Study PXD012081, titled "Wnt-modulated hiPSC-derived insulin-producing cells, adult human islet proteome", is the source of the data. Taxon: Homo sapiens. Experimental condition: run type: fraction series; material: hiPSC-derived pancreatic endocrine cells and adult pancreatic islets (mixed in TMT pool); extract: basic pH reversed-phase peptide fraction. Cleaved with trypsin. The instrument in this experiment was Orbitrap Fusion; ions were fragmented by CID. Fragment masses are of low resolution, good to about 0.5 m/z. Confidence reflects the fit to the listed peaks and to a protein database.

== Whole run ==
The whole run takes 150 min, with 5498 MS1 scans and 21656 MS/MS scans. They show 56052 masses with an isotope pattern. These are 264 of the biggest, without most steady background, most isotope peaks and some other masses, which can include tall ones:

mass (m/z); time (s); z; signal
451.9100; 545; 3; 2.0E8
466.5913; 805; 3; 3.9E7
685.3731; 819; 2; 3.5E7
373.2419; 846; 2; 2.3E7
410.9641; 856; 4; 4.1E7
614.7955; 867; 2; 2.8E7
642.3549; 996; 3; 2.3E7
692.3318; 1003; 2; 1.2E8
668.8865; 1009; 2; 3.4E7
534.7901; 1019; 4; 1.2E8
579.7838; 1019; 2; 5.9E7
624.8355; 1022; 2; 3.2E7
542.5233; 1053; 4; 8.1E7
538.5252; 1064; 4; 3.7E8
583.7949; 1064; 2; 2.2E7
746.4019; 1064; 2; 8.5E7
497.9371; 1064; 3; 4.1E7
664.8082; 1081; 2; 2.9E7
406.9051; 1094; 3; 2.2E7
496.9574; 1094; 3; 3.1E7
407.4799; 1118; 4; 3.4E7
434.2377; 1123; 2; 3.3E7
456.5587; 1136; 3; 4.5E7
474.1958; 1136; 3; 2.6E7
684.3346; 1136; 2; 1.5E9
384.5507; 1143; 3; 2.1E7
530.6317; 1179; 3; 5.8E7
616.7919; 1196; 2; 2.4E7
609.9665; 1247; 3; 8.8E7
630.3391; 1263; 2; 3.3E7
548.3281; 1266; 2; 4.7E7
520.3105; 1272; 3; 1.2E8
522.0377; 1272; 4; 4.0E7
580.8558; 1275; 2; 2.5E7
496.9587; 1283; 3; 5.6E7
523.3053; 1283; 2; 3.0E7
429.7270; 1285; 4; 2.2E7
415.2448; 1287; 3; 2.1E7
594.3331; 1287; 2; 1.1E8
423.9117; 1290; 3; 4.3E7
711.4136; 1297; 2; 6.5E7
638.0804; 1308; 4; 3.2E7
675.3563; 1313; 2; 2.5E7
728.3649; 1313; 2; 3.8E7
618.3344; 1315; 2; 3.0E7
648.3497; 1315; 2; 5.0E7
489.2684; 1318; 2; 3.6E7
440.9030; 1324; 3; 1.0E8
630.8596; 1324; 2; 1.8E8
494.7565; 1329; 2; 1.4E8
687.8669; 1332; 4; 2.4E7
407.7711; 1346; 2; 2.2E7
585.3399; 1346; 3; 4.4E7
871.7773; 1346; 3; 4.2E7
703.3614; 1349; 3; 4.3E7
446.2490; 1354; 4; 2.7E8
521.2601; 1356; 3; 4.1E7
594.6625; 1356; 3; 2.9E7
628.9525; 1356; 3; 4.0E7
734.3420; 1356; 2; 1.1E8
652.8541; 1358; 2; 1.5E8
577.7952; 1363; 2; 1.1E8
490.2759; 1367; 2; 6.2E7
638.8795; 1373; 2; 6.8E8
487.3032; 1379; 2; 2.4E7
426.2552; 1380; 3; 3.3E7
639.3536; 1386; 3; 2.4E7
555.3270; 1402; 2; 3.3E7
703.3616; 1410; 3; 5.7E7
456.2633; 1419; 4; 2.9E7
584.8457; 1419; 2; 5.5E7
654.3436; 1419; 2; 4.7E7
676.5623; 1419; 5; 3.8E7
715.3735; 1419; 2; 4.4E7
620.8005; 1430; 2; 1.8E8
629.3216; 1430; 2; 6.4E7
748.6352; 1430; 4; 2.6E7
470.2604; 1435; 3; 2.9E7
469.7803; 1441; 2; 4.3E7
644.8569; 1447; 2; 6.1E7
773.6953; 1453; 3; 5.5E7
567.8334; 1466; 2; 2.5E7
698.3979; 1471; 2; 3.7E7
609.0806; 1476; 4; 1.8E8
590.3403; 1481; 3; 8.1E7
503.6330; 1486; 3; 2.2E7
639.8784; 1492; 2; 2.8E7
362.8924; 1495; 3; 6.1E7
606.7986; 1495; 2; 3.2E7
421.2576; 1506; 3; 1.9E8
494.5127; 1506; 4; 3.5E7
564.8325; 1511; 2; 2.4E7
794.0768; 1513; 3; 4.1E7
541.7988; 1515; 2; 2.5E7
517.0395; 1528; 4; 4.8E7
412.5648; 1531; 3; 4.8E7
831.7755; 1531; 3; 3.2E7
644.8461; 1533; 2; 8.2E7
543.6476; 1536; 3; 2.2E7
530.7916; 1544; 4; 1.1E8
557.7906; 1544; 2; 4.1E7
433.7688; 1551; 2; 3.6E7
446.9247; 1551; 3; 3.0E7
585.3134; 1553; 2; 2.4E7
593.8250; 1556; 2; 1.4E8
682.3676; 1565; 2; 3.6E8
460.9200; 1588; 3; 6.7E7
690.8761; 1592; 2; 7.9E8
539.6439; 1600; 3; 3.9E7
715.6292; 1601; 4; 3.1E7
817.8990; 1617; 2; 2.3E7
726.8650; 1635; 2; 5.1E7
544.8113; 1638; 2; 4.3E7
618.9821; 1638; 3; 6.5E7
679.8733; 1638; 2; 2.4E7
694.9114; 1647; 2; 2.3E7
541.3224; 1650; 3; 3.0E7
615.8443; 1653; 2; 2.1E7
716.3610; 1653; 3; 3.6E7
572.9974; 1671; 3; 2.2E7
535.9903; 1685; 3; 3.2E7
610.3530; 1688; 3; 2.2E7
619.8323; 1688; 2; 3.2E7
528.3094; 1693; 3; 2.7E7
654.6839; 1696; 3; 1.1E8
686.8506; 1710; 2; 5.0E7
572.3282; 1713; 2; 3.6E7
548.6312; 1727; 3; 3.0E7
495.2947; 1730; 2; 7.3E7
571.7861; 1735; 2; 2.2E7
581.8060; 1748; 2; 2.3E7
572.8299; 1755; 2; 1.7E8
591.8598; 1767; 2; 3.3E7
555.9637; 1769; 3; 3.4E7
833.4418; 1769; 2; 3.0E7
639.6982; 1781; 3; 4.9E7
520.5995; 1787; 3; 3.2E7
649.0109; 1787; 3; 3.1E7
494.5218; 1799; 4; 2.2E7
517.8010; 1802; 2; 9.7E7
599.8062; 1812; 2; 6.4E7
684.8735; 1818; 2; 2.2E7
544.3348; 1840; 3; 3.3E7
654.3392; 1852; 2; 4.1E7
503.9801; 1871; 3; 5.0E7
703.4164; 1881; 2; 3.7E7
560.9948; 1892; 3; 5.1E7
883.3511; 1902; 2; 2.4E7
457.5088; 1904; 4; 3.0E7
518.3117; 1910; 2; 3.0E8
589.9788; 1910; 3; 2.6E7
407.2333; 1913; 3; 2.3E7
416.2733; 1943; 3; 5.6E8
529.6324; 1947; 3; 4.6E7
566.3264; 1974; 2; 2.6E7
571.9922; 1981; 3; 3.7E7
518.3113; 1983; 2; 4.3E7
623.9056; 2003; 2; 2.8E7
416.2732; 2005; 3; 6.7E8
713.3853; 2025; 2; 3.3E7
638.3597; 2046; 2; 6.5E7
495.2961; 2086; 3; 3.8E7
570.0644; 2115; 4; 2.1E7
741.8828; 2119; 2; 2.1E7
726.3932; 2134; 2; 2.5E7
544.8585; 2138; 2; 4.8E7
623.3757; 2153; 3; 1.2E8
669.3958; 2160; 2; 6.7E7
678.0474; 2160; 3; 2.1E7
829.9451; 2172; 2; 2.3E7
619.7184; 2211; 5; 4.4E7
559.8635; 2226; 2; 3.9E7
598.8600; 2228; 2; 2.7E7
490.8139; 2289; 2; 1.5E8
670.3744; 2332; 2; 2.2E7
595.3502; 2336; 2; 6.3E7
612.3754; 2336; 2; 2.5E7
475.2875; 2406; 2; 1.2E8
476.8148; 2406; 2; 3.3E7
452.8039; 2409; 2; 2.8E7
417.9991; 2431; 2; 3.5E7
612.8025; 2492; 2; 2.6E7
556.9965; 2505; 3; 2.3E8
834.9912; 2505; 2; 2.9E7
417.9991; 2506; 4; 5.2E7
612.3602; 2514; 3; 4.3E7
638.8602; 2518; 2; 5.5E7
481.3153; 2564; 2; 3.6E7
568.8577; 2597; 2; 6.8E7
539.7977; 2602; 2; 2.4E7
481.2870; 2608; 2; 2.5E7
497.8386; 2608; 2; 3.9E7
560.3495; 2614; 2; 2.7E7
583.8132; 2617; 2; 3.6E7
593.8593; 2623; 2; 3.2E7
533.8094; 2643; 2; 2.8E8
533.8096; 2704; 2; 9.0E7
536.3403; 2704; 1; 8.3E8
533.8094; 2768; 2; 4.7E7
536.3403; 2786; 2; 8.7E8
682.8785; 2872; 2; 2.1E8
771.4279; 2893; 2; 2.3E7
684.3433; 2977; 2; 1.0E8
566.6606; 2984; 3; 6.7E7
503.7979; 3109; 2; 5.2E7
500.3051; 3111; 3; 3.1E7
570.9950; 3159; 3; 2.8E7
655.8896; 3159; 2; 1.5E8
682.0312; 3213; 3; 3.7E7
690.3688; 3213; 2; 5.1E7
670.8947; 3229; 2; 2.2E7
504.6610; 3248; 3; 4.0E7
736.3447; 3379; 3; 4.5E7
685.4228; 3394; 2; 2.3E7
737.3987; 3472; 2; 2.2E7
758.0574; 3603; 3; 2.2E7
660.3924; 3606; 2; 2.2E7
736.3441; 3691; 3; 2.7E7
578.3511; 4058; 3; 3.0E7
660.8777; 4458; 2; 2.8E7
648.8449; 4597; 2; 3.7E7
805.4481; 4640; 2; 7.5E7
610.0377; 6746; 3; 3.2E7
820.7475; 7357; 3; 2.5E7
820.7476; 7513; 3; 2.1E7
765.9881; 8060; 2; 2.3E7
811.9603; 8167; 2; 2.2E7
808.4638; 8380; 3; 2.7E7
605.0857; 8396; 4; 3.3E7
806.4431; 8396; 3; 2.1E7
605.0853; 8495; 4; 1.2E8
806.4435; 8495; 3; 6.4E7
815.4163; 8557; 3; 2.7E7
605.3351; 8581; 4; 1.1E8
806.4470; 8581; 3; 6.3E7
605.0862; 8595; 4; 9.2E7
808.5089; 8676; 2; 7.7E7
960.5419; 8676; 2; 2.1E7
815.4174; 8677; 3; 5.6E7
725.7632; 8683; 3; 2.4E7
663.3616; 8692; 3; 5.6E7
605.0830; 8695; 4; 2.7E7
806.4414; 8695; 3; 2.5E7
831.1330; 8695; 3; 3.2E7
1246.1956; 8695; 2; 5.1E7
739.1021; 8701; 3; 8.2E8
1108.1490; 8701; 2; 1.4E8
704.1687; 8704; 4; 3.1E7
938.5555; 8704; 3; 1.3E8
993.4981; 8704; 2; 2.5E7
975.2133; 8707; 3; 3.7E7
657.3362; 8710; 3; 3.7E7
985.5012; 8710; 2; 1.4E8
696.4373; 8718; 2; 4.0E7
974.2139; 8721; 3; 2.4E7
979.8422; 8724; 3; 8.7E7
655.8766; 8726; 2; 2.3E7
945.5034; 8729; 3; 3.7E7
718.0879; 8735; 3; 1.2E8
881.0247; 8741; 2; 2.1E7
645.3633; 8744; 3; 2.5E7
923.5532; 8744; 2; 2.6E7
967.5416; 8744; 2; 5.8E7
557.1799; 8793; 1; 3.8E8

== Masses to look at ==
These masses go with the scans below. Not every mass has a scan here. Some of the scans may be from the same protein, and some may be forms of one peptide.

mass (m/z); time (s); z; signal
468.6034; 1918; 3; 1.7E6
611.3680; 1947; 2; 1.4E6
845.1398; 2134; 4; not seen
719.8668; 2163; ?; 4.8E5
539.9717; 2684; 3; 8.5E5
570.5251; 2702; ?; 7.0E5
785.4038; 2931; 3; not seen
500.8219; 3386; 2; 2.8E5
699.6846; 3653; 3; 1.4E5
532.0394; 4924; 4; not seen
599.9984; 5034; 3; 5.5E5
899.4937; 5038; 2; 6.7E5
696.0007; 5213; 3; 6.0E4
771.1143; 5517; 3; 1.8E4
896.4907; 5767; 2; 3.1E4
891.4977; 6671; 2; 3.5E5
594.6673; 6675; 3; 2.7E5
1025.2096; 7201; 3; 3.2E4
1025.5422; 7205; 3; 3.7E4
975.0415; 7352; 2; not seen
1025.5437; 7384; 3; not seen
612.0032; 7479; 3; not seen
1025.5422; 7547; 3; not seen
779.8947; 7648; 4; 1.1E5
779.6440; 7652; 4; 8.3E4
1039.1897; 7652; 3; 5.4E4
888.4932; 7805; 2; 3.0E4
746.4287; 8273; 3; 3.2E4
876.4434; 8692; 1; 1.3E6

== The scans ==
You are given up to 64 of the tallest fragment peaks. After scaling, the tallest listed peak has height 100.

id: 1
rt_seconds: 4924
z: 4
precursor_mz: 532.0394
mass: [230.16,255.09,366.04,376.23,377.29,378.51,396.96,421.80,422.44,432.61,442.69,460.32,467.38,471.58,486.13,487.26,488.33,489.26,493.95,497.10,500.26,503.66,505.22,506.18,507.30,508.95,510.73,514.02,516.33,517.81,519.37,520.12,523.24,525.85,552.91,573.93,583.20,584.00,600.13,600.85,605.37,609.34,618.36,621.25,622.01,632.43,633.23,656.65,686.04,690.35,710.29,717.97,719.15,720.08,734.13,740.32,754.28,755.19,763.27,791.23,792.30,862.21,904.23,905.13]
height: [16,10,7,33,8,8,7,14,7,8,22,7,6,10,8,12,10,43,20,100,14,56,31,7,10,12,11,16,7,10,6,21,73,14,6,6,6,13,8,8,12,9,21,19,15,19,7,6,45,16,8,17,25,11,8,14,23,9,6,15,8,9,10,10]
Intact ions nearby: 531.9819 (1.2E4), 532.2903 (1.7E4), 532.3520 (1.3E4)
Top candidate: (ac)-AEK(tmt)FDHLEEHLEK(tmt), secure
Ion assignments: 376.23 (y1) | 377.29 (y1 13C) | 460.32 (y9 3+) | 487.26 (y2-H2O) | 500.26 (b6 2+) | 505.22 (y2) | 506.18 (y2 13C) | 507.30 (y6 2+) | 583.20 (b3-NH3) | 618.36 (y3) | 621.25 (b8 2+) | 632.43 (y8 2+) | 686.04 (b9 2+) | 690.35 (y9 2+) | 754.28 (b10 2+ or y10-H2O 2+) | 763.27 (y10 2+)

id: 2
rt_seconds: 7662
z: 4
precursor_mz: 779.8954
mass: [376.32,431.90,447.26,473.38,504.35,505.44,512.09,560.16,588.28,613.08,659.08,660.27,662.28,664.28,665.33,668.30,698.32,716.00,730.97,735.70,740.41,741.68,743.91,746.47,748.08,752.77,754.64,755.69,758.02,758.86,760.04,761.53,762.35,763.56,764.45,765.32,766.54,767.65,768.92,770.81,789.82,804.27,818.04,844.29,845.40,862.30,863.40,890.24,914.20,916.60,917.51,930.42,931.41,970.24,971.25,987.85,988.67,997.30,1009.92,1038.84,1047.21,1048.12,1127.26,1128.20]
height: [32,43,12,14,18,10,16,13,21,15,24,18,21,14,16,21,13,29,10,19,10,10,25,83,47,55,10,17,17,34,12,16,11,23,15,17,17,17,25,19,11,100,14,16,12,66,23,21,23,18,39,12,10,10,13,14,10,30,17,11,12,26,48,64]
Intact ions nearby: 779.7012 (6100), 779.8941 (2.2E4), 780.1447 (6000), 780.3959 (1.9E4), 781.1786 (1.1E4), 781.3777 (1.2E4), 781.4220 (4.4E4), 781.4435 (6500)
Top candidate: (tmt)-VFEK(tmt)DFGPIDPEC(cam)TC(cam)PTC(cam)QK(tmt) picked at isotope +1, secure
Ion assignments: 376.32 (y1) | 431.90 (y5 2+) | 504.35 (y2) | 613.08 (b6 2+) | 664.28 (y3) | 746.47 (b9 2+ or y10-H2O 2+) | 755.69 (y10 2+) | 765.32 (y4) | 804.27 (b10 2+) | 862.30 (y5) | 863.40 (y5 13C) | 997.30 (b13 2+) | 1127.26 (b15 2+)

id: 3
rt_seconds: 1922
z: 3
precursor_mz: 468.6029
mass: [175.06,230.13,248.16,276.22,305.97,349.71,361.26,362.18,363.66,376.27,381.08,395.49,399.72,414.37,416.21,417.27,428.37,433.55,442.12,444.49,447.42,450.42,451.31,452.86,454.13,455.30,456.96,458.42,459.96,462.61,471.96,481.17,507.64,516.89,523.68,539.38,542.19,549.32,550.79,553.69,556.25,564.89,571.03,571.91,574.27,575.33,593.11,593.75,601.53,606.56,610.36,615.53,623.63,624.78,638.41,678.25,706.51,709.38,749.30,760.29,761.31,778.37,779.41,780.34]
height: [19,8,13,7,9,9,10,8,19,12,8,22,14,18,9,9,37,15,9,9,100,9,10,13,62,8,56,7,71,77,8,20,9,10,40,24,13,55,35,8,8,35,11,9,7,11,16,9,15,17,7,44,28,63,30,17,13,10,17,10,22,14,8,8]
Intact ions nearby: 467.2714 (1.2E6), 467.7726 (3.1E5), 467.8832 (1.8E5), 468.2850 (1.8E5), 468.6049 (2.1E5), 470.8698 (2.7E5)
Top candidate: (tmt)-RLGVAESWTR, secure
Ion assignments: 175.06 (y1) | 276.22 (y2) | 363.66 (b5 2+) | 428.37 (b6 2+) | 462.61 (precursor-H2O 3+) | 471.96 (b7 2+) | 549.32 (y4) | 564.89 (b8 2+) | 615.53 (b9 2+) | 638.41 (b4-NH3) | 678.25 (y5) | 749.30 (y6)

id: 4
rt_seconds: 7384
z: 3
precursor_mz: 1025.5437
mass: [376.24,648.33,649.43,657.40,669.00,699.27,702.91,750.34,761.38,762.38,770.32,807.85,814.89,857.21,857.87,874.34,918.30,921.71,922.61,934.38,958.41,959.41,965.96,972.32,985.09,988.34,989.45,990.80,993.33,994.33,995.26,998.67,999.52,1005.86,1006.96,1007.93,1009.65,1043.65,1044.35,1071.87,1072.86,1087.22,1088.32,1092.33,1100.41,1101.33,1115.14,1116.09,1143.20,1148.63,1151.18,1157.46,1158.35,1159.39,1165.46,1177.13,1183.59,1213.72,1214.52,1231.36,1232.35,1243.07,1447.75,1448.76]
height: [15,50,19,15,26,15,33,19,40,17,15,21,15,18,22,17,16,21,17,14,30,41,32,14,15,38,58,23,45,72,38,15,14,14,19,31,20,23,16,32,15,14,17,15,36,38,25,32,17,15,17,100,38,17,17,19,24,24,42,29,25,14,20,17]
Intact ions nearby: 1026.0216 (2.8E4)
Top candidate: (tmt)-ISGVALHDQGQYEC(cam)QAVNIIGSQK(tmt) picked at isotope +1, favoured or (tmt)-ISGVALHDQGQYEC(cam)QAVN(deam)IIGSQK(tmt), outside chance
Ion assignments (top candidate): 376.24 (y1) | 648.33 (y4) | 649.43 (y4 13C) | 657.40 (b5) | 750.34 (b12 2+) | 761.38 (y5) | 762.38 (y5 13C) | 770.32 (b6) | 874.34 (y6) | 934.38 (y14 2+) | 958.41 (b15 2+) | 988.34 (y7) | 994.33 (b16 2+) | 1043.65 (b17 2+) | 1100.41 (b18 2+) | 1157.46 (b19 2+) | 1213.72 (b20 2+)

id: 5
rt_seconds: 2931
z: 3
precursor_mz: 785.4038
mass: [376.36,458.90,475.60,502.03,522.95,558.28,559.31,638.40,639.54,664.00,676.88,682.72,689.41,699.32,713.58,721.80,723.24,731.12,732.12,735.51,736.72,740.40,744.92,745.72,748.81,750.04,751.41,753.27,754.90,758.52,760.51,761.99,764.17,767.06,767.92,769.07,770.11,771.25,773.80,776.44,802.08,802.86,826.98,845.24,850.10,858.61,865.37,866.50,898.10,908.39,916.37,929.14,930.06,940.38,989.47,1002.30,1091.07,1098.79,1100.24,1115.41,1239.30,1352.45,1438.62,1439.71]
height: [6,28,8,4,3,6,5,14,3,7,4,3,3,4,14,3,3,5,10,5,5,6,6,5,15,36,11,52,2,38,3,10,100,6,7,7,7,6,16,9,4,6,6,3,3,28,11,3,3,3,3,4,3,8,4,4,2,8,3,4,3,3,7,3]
Top candidate: (tmt)-AGQM(ox)ENTNNFHNLYVK(tmt), secure
Ion assignments: 638.40 (y3) | 639.54 (y3 13C) | 676.88 (b10 2+) | 689.41 (y9 2+) | 751.41 (y4) | 858.61 (b13 2+) | 865.37 (y5) | 866.50 (y5 13C) | 940.38 (b14 2+) | 1352.45 (b10)

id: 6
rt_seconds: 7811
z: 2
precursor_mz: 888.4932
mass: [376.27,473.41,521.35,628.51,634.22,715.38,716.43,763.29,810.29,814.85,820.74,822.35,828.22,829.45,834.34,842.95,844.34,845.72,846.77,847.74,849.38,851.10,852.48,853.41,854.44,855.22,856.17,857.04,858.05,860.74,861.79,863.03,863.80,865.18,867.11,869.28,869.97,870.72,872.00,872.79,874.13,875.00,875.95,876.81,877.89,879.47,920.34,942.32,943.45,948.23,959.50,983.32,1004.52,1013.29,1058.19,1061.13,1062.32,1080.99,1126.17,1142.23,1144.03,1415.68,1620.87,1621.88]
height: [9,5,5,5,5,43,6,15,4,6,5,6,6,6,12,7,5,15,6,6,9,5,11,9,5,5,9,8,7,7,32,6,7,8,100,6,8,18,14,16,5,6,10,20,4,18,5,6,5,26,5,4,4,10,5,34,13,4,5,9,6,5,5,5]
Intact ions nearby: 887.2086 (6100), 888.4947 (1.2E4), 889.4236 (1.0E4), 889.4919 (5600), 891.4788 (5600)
Top candidate: (tmt)-MC(cam)LEANIPLEK(tmt), secure
Ion assignments: 376.27 (y1) | 628.51 (y9 2+) | 634.22 (b3) | 715.38 (y4) | 716.43 (y4 13C) | 763.29 (b4) | 810.29 (y5-H2O) | 834.34 (b5) | 879.47 (precursor-H2O 2+) | 920.34 (a6) | 942.32 (y6) | 943.45 (y6 13C) | 948.23 (b6) | 1013.29 (y7) | 1061.13 (b7) | 1062.32 (b7 13C) | 1142.23 (y8) | 1415.68 (y10)

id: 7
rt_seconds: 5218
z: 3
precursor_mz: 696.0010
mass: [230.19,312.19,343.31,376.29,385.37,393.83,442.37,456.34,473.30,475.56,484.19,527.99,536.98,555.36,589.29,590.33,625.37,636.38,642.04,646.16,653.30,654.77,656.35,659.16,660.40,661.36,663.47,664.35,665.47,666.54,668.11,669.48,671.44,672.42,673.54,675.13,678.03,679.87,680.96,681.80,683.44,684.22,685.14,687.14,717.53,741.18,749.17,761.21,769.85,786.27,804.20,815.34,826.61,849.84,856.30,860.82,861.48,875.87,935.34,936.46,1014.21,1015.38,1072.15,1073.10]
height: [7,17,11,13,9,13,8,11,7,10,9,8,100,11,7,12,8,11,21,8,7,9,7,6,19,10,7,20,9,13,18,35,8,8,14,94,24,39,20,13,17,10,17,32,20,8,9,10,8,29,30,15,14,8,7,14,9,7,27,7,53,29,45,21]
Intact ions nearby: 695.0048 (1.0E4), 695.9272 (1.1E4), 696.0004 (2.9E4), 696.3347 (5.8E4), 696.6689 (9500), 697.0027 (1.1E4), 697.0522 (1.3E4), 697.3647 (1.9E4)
Top candidate: (tmt)-DENESPIPC(cam)FLAGDHR, secure
Ion assignments: 312.19 (y2) | 484.19 (y4) | 536.98 (y9 2+) | 636.38 (b9 2+) | 642.04 (y11 2+) | 668.11 (y6) | 685.14 (y12 2+) | 786.27 (b5-H2O) | 804.20 (b5) | 815.34 (y7) | 1014.21 (b7) | 1015.38 (b7 13C) | 1072.15 (y9) | 1073.10 (y9 13C)

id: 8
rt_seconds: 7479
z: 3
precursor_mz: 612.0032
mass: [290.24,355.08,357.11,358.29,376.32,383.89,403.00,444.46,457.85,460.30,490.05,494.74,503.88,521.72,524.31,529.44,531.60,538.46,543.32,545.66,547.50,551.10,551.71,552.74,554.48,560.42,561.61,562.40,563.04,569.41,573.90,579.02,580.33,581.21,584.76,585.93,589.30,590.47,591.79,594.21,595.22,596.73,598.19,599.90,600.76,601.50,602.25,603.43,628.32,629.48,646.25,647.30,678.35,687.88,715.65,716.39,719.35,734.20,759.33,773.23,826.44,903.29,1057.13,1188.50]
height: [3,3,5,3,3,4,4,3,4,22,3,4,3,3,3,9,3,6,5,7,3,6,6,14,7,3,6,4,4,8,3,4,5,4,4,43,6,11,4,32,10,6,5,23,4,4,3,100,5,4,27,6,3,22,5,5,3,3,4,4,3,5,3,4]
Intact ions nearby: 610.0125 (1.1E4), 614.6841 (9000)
Top candidate: (tmt)-TIVATSEGSLWGLDR, secure
Ion assignments: 290.24 (y2) | 460.30 (y4) | 529.44 (b9-H2O 2+) | 543.32 (b3) | 560.42 (y10 2+) | 585.93 (b10-H2O 2+) | 646.25 (y5) | 647.30 (y5 13C) | 687.88 (b11 2+) | 759.33 (y6) | 903.29 (y8) | 1188.50 (b10)

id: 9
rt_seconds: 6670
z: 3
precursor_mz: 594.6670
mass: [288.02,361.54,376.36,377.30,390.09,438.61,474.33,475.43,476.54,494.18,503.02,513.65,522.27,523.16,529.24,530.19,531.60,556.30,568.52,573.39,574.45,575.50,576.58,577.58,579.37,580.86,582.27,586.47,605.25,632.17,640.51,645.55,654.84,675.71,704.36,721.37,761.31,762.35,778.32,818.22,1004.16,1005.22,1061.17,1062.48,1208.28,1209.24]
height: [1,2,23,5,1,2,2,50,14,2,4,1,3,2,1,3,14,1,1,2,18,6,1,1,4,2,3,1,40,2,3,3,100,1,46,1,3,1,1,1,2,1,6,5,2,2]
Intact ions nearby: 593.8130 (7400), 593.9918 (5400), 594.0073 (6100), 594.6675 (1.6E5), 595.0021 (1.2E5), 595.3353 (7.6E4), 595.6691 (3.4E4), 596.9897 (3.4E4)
Top candidate: (tmt)-MLGTEGGEGFVVK(tmt), secure
Ion assignments: 376.36 (y1) | 377.30 (y1 13C) | 474.33 (b2) | 475.43 (y2) | 476.54 (y2 13C) | 522.27 (b9-H2O 2+) | 531.60 (b9 2+) | 574.45 (y3) | 575.50 (y3 13C) | 605.25 (b10 2+) | 645.55 (b11-H2O 2+) | 704.36 (b12 2+) | 761.31 (b5) | 762.35 (b5 13C)

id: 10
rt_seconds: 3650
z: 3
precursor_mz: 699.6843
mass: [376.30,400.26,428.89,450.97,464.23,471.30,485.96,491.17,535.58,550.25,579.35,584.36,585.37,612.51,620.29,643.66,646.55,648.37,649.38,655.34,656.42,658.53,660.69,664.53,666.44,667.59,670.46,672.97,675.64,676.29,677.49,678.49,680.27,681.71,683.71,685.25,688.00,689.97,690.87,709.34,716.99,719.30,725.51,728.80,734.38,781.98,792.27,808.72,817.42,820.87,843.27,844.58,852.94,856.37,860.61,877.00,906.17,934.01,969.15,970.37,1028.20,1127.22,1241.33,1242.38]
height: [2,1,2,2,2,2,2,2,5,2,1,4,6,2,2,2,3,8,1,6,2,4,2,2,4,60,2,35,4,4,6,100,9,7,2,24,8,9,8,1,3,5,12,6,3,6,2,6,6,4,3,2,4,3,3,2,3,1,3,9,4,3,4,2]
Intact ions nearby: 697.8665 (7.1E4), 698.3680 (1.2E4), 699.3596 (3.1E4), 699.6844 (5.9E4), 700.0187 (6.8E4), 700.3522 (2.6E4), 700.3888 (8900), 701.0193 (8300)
Top candidate: (tmt)-SSFEYGQVNHALAAAM(ox)R, secure
Ion assignments: 428.89 (y8 2+) | 648.37 (y6) | 649.38 (y6 13C) | 680.27 (b4) | 689.97 (b10 2+) | 719.30 (y7) | 725.51 (b11 2+) | 781.98 (b12 2+) | 817.42 (b13 2+) | 843.27 (b5) | 852.94 (b14 2+) | 856.37 (y8) | 970.37 (y9)

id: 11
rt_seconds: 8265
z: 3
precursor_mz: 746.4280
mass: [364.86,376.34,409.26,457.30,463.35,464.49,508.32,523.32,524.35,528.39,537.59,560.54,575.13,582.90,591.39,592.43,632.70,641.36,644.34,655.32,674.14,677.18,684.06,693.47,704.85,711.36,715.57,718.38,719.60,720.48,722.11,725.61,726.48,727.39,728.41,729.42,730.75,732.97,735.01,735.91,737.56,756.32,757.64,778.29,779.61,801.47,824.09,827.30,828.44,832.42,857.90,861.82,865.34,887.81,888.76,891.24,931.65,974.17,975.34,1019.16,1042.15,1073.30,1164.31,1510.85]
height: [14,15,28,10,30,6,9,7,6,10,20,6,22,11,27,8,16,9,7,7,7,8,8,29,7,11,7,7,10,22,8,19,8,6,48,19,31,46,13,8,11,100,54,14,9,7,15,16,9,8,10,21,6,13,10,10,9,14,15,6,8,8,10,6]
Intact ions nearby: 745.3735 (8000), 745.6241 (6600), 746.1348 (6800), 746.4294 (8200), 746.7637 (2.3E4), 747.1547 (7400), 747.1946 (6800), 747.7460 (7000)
Top candidate: (tmt)-AGVALDPPVDVFVHQSK(tmt), secure
Ion assignments: 364.86 (y4 2+) | 376.34 (y1) | 457.30 (b3) | 463.35 (y2) | 464.49 (y2 13C) | 528.39 (b4) | 537.59 (y7 2+) | 582.90 (b10 2+) | 591.39 (y3) | 592.43 (y3 13C) | 632.70 (b11 2+) | 641.36 (b5) | 644.34 (y9 2+) | 684.06 (y10-H2O 2+) | 711.36 (y4-NH3) | 728.41 (y4) | 729.42 (y4 13C) | 756.32 (b6) | 824.09 (b14 2+) | 827.30 (y5) | 828.44 (y5 13C) | 887.81 (b15 2+) | 891.24 (y14 2+) | 931.65 (b16 2+ or y15-H2O 2+)

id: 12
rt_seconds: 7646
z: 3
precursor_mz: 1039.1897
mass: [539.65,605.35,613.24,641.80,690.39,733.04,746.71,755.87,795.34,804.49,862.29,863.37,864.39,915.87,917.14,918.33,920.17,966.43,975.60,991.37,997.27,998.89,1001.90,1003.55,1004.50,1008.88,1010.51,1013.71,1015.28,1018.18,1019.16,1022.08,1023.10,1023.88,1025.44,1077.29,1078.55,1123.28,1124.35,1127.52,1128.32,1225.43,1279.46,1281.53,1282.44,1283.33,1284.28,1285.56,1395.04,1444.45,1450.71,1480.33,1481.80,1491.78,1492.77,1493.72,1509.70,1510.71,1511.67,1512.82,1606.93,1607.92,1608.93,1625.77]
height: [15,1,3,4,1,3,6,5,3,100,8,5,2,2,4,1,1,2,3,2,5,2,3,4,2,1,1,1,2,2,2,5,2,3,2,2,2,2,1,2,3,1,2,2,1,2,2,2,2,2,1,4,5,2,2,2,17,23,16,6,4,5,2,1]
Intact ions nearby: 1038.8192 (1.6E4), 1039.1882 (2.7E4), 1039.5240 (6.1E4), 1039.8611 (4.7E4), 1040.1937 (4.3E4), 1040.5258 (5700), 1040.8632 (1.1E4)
Top candidate: (tmt)-VFEK(tmt)DFGPIDPEC(cam)TC(cam)PTC(cam)QK(tmt), secure
Ion assignments: 539.65 (b5 2+) | 862.29 (y5) | 863.37 (y5 13C) | 917.14 (b12 2+) | 997.27 (b13 2+) | 1509.70 (y10) | 1606.93 (b10)

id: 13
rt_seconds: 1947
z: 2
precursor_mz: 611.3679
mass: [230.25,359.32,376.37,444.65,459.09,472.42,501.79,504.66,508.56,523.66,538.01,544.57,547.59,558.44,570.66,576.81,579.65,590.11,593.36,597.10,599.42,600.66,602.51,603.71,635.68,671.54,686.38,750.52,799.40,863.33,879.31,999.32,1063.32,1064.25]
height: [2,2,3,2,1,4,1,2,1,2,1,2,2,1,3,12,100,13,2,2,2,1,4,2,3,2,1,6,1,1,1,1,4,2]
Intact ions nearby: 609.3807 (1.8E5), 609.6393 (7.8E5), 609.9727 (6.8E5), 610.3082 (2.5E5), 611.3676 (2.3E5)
Top candidate: (tmt)-LEMTAAK(tmt), probable
Ion assignments: 359.32 (y1-NH3) | 376.37 (y1) | 472.42 (b2) | 750.52 (y5)

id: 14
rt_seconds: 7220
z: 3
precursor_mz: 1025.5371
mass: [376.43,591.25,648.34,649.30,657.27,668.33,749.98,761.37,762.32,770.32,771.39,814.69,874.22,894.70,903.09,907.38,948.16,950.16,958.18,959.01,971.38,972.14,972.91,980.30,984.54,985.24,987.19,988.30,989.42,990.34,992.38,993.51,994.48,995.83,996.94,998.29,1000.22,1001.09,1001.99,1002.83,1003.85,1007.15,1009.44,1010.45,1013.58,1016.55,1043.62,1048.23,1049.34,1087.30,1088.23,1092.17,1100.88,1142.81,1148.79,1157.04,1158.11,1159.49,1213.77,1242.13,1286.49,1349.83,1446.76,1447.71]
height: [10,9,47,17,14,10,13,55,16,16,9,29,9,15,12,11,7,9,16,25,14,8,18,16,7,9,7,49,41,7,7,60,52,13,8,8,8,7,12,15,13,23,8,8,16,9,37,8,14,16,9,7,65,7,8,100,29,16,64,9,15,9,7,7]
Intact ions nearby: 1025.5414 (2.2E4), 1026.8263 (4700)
Top candidate: (tmt)-ISGVALHDQGQYEC(cam)QAVN(deam)IIGSQK(tmt), uncertain or (tmt)-ISGVALHDQGQYEC(cam)QAVNIIGSQK(tmt) picked at isotope +1, outside chance or (tmt)-ISGVALHDQGQYEC(cam)QAVNIIGSQ(deam)K(tmt), outside chance or (tmt)-ISGVALHDQGQYEC(cam)Q(deam)AVNIIGSQK(tmt), outside chance
Ion assignments (top candidate): 591.25 (y3) | 648.34 (y4) | 649.30 (y4 13C) | 657.27 (b5) | 668.33 (b11 2+) | 749.98 (b12 2+) | 761.37 (y5) | 762.32 (y5 13C) | 770.32 (b6) | 771.39 (b6 13C) | 814.69 (b13 2+) | 894.70 (b14 2+) | 907.38 (b7) | 958.18 (b15 2+) | 971.38 (y7-H2O) | 989.42 (y7) | 990.34 (y7 13C) | 993.51 (b16 2+) | 1043.62 (b17 2+) | 1100.88 (b18 2+) | 1159.49 (y9) | 1213.77 (b20 2+) | 1447.71 (y11)

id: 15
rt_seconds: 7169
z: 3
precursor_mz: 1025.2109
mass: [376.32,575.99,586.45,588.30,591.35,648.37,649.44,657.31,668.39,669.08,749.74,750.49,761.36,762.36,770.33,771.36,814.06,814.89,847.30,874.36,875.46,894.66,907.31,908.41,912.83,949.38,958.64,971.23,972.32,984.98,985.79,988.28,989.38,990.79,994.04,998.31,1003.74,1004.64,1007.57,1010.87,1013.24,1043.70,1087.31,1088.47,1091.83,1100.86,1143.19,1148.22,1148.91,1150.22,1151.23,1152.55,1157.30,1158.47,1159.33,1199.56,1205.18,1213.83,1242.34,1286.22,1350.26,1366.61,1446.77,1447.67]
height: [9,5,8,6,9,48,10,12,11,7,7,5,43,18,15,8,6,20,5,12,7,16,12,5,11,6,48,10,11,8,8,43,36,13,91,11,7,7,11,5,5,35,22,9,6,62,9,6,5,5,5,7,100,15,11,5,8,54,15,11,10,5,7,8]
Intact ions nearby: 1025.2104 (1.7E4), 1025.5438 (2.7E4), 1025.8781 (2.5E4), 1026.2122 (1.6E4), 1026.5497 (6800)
Top candidate: (tmt)-ISGVALHDQGQYEC(cam)QAVNIIGSQK(tmt), secure
Ion assignments: 376.32 (y1) | 586.45 (b4) | 591.35 (y3) | 648.37 (y4) | 649.44 (y4 13C) | 657.31 (b5) | 668.39 (b11 2+) | 749.74 (b12 2+) | 761.36 (y5) | 762.36 (y5 13C) | 770.33 (b6) | 771.36 (b6 13C) | 814.89 (b13 2+) | 874.36 (y6) | 875.46 (y6 13C) | 894.66 (b14 2+) | 907.31 (b7) | 908.41 (b7 13C) | 949.38 (b15-H2O 2+) | 958.64 (b15 2+) | 984.98 (b16-H2O 2+) | 988.28 (y7) | 994.04 (b16 2+) | 1043.70 (b17 2+) | 1087.31 (y8) | 1088.47 (y8 13C) | 1100.86 (b18 2+) | 1152.55 (y18 2+) | 1157.30 (b19 2+) | 1213.83 (b20 2+) | 1242.34 (b21 2+) | 1446.77 (y11) | 1447.67 (y11 13C)

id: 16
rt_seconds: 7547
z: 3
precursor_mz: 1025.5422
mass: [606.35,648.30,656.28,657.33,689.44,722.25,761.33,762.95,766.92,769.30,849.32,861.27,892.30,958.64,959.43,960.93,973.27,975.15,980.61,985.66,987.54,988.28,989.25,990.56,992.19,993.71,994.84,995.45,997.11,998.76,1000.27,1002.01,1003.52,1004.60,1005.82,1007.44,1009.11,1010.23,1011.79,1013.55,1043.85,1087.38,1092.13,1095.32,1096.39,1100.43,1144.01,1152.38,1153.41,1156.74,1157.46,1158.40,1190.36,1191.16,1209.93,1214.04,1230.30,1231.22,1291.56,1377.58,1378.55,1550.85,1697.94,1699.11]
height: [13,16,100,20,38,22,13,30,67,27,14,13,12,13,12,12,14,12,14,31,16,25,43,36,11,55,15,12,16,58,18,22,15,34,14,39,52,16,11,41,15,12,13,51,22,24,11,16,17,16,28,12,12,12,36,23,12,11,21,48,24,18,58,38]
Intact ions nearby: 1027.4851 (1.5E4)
Top candidate: no reliable match

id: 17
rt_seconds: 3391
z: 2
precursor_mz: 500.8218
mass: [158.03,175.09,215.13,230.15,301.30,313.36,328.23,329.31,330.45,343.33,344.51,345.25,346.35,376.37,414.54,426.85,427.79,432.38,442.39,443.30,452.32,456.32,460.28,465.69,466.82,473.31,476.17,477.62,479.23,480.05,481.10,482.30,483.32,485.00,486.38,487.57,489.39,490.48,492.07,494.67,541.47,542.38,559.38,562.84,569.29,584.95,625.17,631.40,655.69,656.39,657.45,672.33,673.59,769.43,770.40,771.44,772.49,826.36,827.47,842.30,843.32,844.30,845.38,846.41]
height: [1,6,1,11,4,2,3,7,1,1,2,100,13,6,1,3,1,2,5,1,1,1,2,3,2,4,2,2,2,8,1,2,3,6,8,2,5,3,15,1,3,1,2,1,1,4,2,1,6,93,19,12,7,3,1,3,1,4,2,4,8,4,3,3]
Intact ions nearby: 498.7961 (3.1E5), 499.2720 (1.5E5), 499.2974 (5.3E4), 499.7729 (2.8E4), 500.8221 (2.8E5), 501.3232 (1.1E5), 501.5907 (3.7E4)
Top candidate: (tmt)-VIVDIGR, secure
Ion assignments: 175.09 (y1) | 301.30 (a1) | 329.31 (b1) | 345.25 (y3) | 442.39 (b2) | 492.07 (precursor-H2O 2+) | 559.38 (y5) | 656.39 (b4) | 657.45 (b4 13C) | 672.33 (y6) | 769.43 (b5) | 770.40 (b5 13C) | 826.36 (b6) | 827.47 (b6 13C)

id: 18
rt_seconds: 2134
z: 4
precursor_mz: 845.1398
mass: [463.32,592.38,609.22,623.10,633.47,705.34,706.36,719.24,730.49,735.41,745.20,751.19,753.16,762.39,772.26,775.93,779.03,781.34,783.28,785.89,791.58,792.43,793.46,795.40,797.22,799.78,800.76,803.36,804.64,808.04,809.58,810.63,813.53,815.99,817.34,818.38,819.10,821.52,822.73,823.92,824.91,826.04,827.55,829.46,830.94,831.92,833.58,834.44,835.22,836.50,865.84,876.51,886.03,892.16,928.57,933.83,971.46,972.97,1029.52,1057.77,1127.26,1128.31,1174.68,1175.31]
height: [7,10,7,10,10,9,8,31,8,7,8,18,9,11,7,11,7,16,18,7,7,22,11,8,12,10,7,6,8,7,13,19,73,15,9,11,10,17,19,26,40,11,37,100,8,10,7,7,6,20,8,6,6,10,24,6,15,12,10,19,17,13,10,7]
Top candidate: (tmt)-YC(cam)TETSGVHGDSPYGSGTM(ox)DTHSLESK(tmt), secure
Ion assignments: 463.32 (y2) | 592.38 (y3) | 705.34 (y4) | 719.24 (b11 2+) | 751.19 (y19 3+) | 762.39 (b12 2+) | 783.28 (b4) | 792.43 (y5) | 793.46 (y5 13C) | 865.84 (y23 3+) | 971.46 (b6 or y16 2+) | 1057.77 (y18 2+) | 1174.68 (b20 2+)

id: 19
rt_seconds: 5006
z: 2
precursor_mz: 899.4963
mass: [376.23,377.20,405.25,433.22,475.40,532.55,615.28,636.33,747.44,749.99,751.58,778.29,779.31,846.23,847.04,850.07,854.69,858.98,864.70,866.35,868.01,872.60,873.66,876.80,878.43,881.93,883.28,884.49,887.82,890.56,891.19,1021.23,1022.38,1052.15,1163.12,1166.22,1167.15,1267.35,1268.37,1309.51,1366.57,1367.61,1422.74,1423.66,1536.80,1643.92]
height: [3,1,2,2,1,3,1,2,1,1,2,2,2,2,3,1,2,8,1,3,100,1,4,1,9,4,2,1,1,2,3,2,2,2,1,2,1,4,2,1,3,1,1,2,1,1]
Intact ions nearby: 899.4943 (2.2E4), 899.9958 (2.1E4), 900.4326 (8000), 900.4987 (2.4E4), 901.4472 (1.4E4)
Top candidate: (tmt)-M(ox)LGTEGGEGFVVK(tmt), probable
Ion assignments: 376.23 (y1) | 377.20 (y1 13C) | 778.29 (y5) | 891.19 (b7) | 1021.23 (y8)

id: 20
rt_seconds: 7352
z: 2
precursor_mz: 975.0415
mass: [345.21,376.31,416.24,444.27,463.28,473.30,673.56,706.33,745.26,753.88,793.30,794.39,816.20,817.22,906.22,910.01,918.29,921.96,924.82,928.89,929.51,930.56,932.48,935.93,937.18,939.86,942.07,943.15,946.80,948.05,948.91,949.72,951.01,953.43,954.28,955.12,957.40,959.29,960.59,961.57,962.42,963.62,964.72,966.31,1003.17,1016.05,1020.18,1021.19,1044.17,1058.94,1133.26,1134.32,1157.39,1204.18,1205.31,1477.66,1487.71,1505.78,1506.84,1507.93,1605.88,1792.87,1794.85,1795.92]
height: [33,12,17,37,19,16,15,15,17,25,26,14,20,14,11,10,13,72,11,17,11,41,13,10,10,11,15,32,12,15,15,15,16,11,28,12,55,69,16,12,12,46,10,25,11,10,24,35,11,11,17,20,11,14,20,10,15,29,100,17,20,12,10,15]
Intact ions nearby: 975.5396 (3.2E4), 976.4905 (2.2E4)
Top candidate: (tmt)-DVPGFAIGGLSGGESK(tmt), secure
Ion assignments: 345.21 (b1) | 376.31 (y1) | 416.24 (a2) | 444.27 (b2) | 463.28 (y2) | 706.33 (y5) | 745.26 (b5) | 793.30 (y6) | 794.39 (y6 13C) | 816.20 (b6) | 906.22 (y7) | 929.51 (b7) | 963.62 (y8) | 964.72 (y8 13C) | 966.31 (precursor-H2O 2+) | 1487.71 (y14-H2O) | 1505.78 (y14)

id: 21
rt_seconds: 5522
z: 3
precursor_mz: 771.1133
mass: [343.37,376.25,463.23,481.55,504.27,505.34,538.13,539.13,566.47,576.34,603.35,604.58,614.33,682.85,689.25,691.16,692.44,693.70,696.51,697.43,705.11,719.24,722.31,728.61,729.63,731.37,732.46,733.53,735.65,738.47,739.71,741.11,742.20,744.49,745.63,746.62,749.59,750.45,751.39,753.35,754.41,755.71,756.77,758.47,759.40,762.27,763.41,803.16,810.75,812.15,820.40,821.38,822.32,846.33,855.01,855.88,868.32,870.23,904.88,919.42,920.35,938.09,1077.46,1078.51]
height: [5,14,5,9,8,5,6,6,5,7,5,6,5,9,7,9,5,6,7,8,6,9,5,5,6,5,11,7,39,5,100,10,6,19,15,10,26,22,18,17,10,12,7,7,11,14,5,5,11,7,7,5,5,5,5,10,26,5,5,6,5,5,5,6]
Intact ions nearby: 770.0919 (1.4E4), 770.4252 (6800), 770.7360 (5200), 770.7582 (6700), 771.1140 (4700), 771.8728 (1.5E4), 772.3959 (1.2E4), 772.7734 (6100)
Top candidate: (tmt)-VREHPLLGPYVEDLSK(tmt) picked at isotope +1, secure
Ion assignments: 376.25 (y1) | 463.23 (y2) | 481.55 (b6 2+) | 576.34 (y3) | 614.33 (b3) | 691.16 (y4) | 696.51 (b10 2+) | 810.75 (b12 2+) | 820.40 (y5) | 868.32 (b13 2+) | 919.42 (y6)

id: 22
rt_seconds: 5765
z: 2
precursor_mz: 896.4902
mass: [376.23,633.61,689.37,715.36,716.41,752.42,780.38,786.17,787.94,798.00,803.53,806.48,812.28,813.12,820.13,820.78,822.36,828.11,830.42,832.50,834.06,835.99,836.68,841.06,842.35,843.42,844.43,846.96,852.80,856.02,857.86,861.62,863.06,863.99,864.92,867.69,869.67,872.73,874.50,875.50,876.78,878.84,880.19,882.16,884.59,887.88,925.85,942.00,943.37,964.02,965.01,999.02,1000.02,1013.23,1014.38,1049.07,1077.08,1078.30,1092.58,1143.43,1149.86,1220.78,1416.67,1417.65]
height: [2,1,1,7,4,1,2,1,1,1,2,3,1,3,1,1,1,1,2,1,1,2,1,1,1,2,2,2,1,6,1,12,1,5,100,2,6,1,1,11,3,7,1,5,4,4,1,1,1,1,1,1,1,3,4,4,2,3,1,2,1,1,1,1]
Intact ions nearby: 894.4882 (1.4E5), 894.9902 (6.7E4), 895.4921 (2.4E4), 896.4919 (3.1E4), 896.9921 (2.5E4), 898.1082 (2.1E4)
Relative to scan 6, the neutral mass is about 15.99 Da heavier. Shared peaks include scan 6's y4 and y7. Shifted by that mass: scan 6's b7 to 1077.08.
Top candidate: (tmt)-M(ox)C(cam)LEANIPLEK(tmt), probable
Ion assignments: 715.36 (y4) | 716.41 (y4 13C) | 1013.23 (y7) | 1077.08 (b7)

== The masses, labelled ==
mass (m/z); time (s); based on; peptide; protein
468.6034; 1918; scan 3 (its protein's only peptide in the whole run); (tmt)-RLGVAESWTR; PTRH1 (rests on one peptide)
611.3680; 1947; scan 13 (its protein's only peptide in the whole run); (tmt)-LEMTAAK(tmt); AKAP4 (rests on one peptide)
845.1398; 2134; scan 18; (tmt)-YC(cam)TETSGVHGDSPYGSGTM(ox)DTHSLESK(tmt); SVIL
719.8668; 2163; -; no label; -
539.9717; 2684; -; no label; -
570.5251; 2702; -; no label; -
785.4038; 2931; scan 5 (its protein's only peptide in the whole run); (tmt)-AGQM(ox)ENTNNFHNLYVK(tmt); ADCY2 (rests on one peptide)
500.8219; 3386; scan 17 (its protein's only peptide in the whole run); (tmt)-VIVDIGR; XPO6 (rests on one peptide)
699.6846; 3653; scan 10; (tmt)-SSFEYGQVNHALAAAM(ox)R; TUBGCP2
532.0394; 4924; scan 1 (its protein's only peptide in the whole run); (ac)-AEK(tmt)FDHLEEHLEK(tmt); MED10 (rests on one peptide)
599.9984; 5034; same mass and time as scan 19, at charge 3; (tmt)-M(ox)LGTEGGEGFVVK(tmt); HNRNPH1
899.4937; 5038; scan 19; (tmt)-M(ox)LGTEGGEGFVVK(tmt); HNRNPH1
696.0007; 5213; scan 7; (tmt)-DENESPIPC(cam)FLAGDHR; PXDN
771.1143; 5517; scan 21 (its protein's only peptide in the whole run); (tmt)-VREHPLLGPYVEDLSK(tmt) picked at isotope +1; KIF1B (or a close relative) (rests on one peptide)
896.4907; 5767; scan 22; (tmt)-M(ox)C(cam)LEANIPLEK(tmt); CGGBP1
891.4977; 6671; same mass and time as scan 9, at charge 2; (tmt)-MLGTEGGEGFVVK(tmt); HNRNPH1
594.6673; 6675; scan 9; (tmt)-MLGTEGGEGFVVK(tmt); HNRNPH1
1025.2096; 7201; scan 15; (tmt)-ISGVALHDQGQYEC(cam)QAVNIIGSQK(tmt); PXDN
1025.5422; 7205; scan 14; (tmt)-ISGVALHDQGQYEC(cam)QAVN(deam)IIGSQK(tmt) (modification uncertain); PXDN
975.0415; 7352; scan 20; (tmt)-DVPGFAIGGLSGGESK(tmt); QTRT1
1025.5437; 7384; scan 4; (tmt)-ISGVALHDQGQYEC(cam)QAVNIIGSQK(tmt) picked at isotope +1 (uncertain); PXDN, if the peptide is right
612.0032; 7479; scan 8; (tmt)-TIVATSEGSLWGLDR; PRKAR2A
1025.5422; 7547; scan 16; no label; -
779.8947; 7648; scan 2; (tmt)-VFEK(tmt)DFGPIDPEC(cam)TC(cam)PTC(cam)QK(tmt) picked at isotope +1; QTRT1
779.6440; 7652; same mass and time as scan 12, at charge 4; (tmt)-VFEK(tmt)DFGPIDPEC(cam)TC(cam)PTC(cam)QK(tmt); QTRT1
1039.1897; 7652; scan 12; (tmt)-VFEK(tmt)DFGPIDPEC(cam)TC(cam)PTC(cam)QK(tmt); QTRT1
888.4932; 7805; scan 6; (tmt)-MC(cam)LEANIPLEK(tmt); CGGBP1
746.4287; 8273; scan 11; (tmt)-AGVALDPPVDVFVHQSK(tmt); LIN28A
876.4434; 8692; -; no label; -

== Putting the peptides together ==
- Scans 2, 12 and 20: 2 peptides of Queuine tRNA-ribosyltransferase catalytic subunit 1 (QTRT1, Q9BXR0). These scans cover residues 221-236 and 305-324 of its 403 residues.
- Scans 7, 14 and 15: 2 peptides of Peroxidasin homolog (PXDN, Q92626). These scans cover residues 489-512 and 962-977 of its 1479 residues. Scan 4 may belong here too.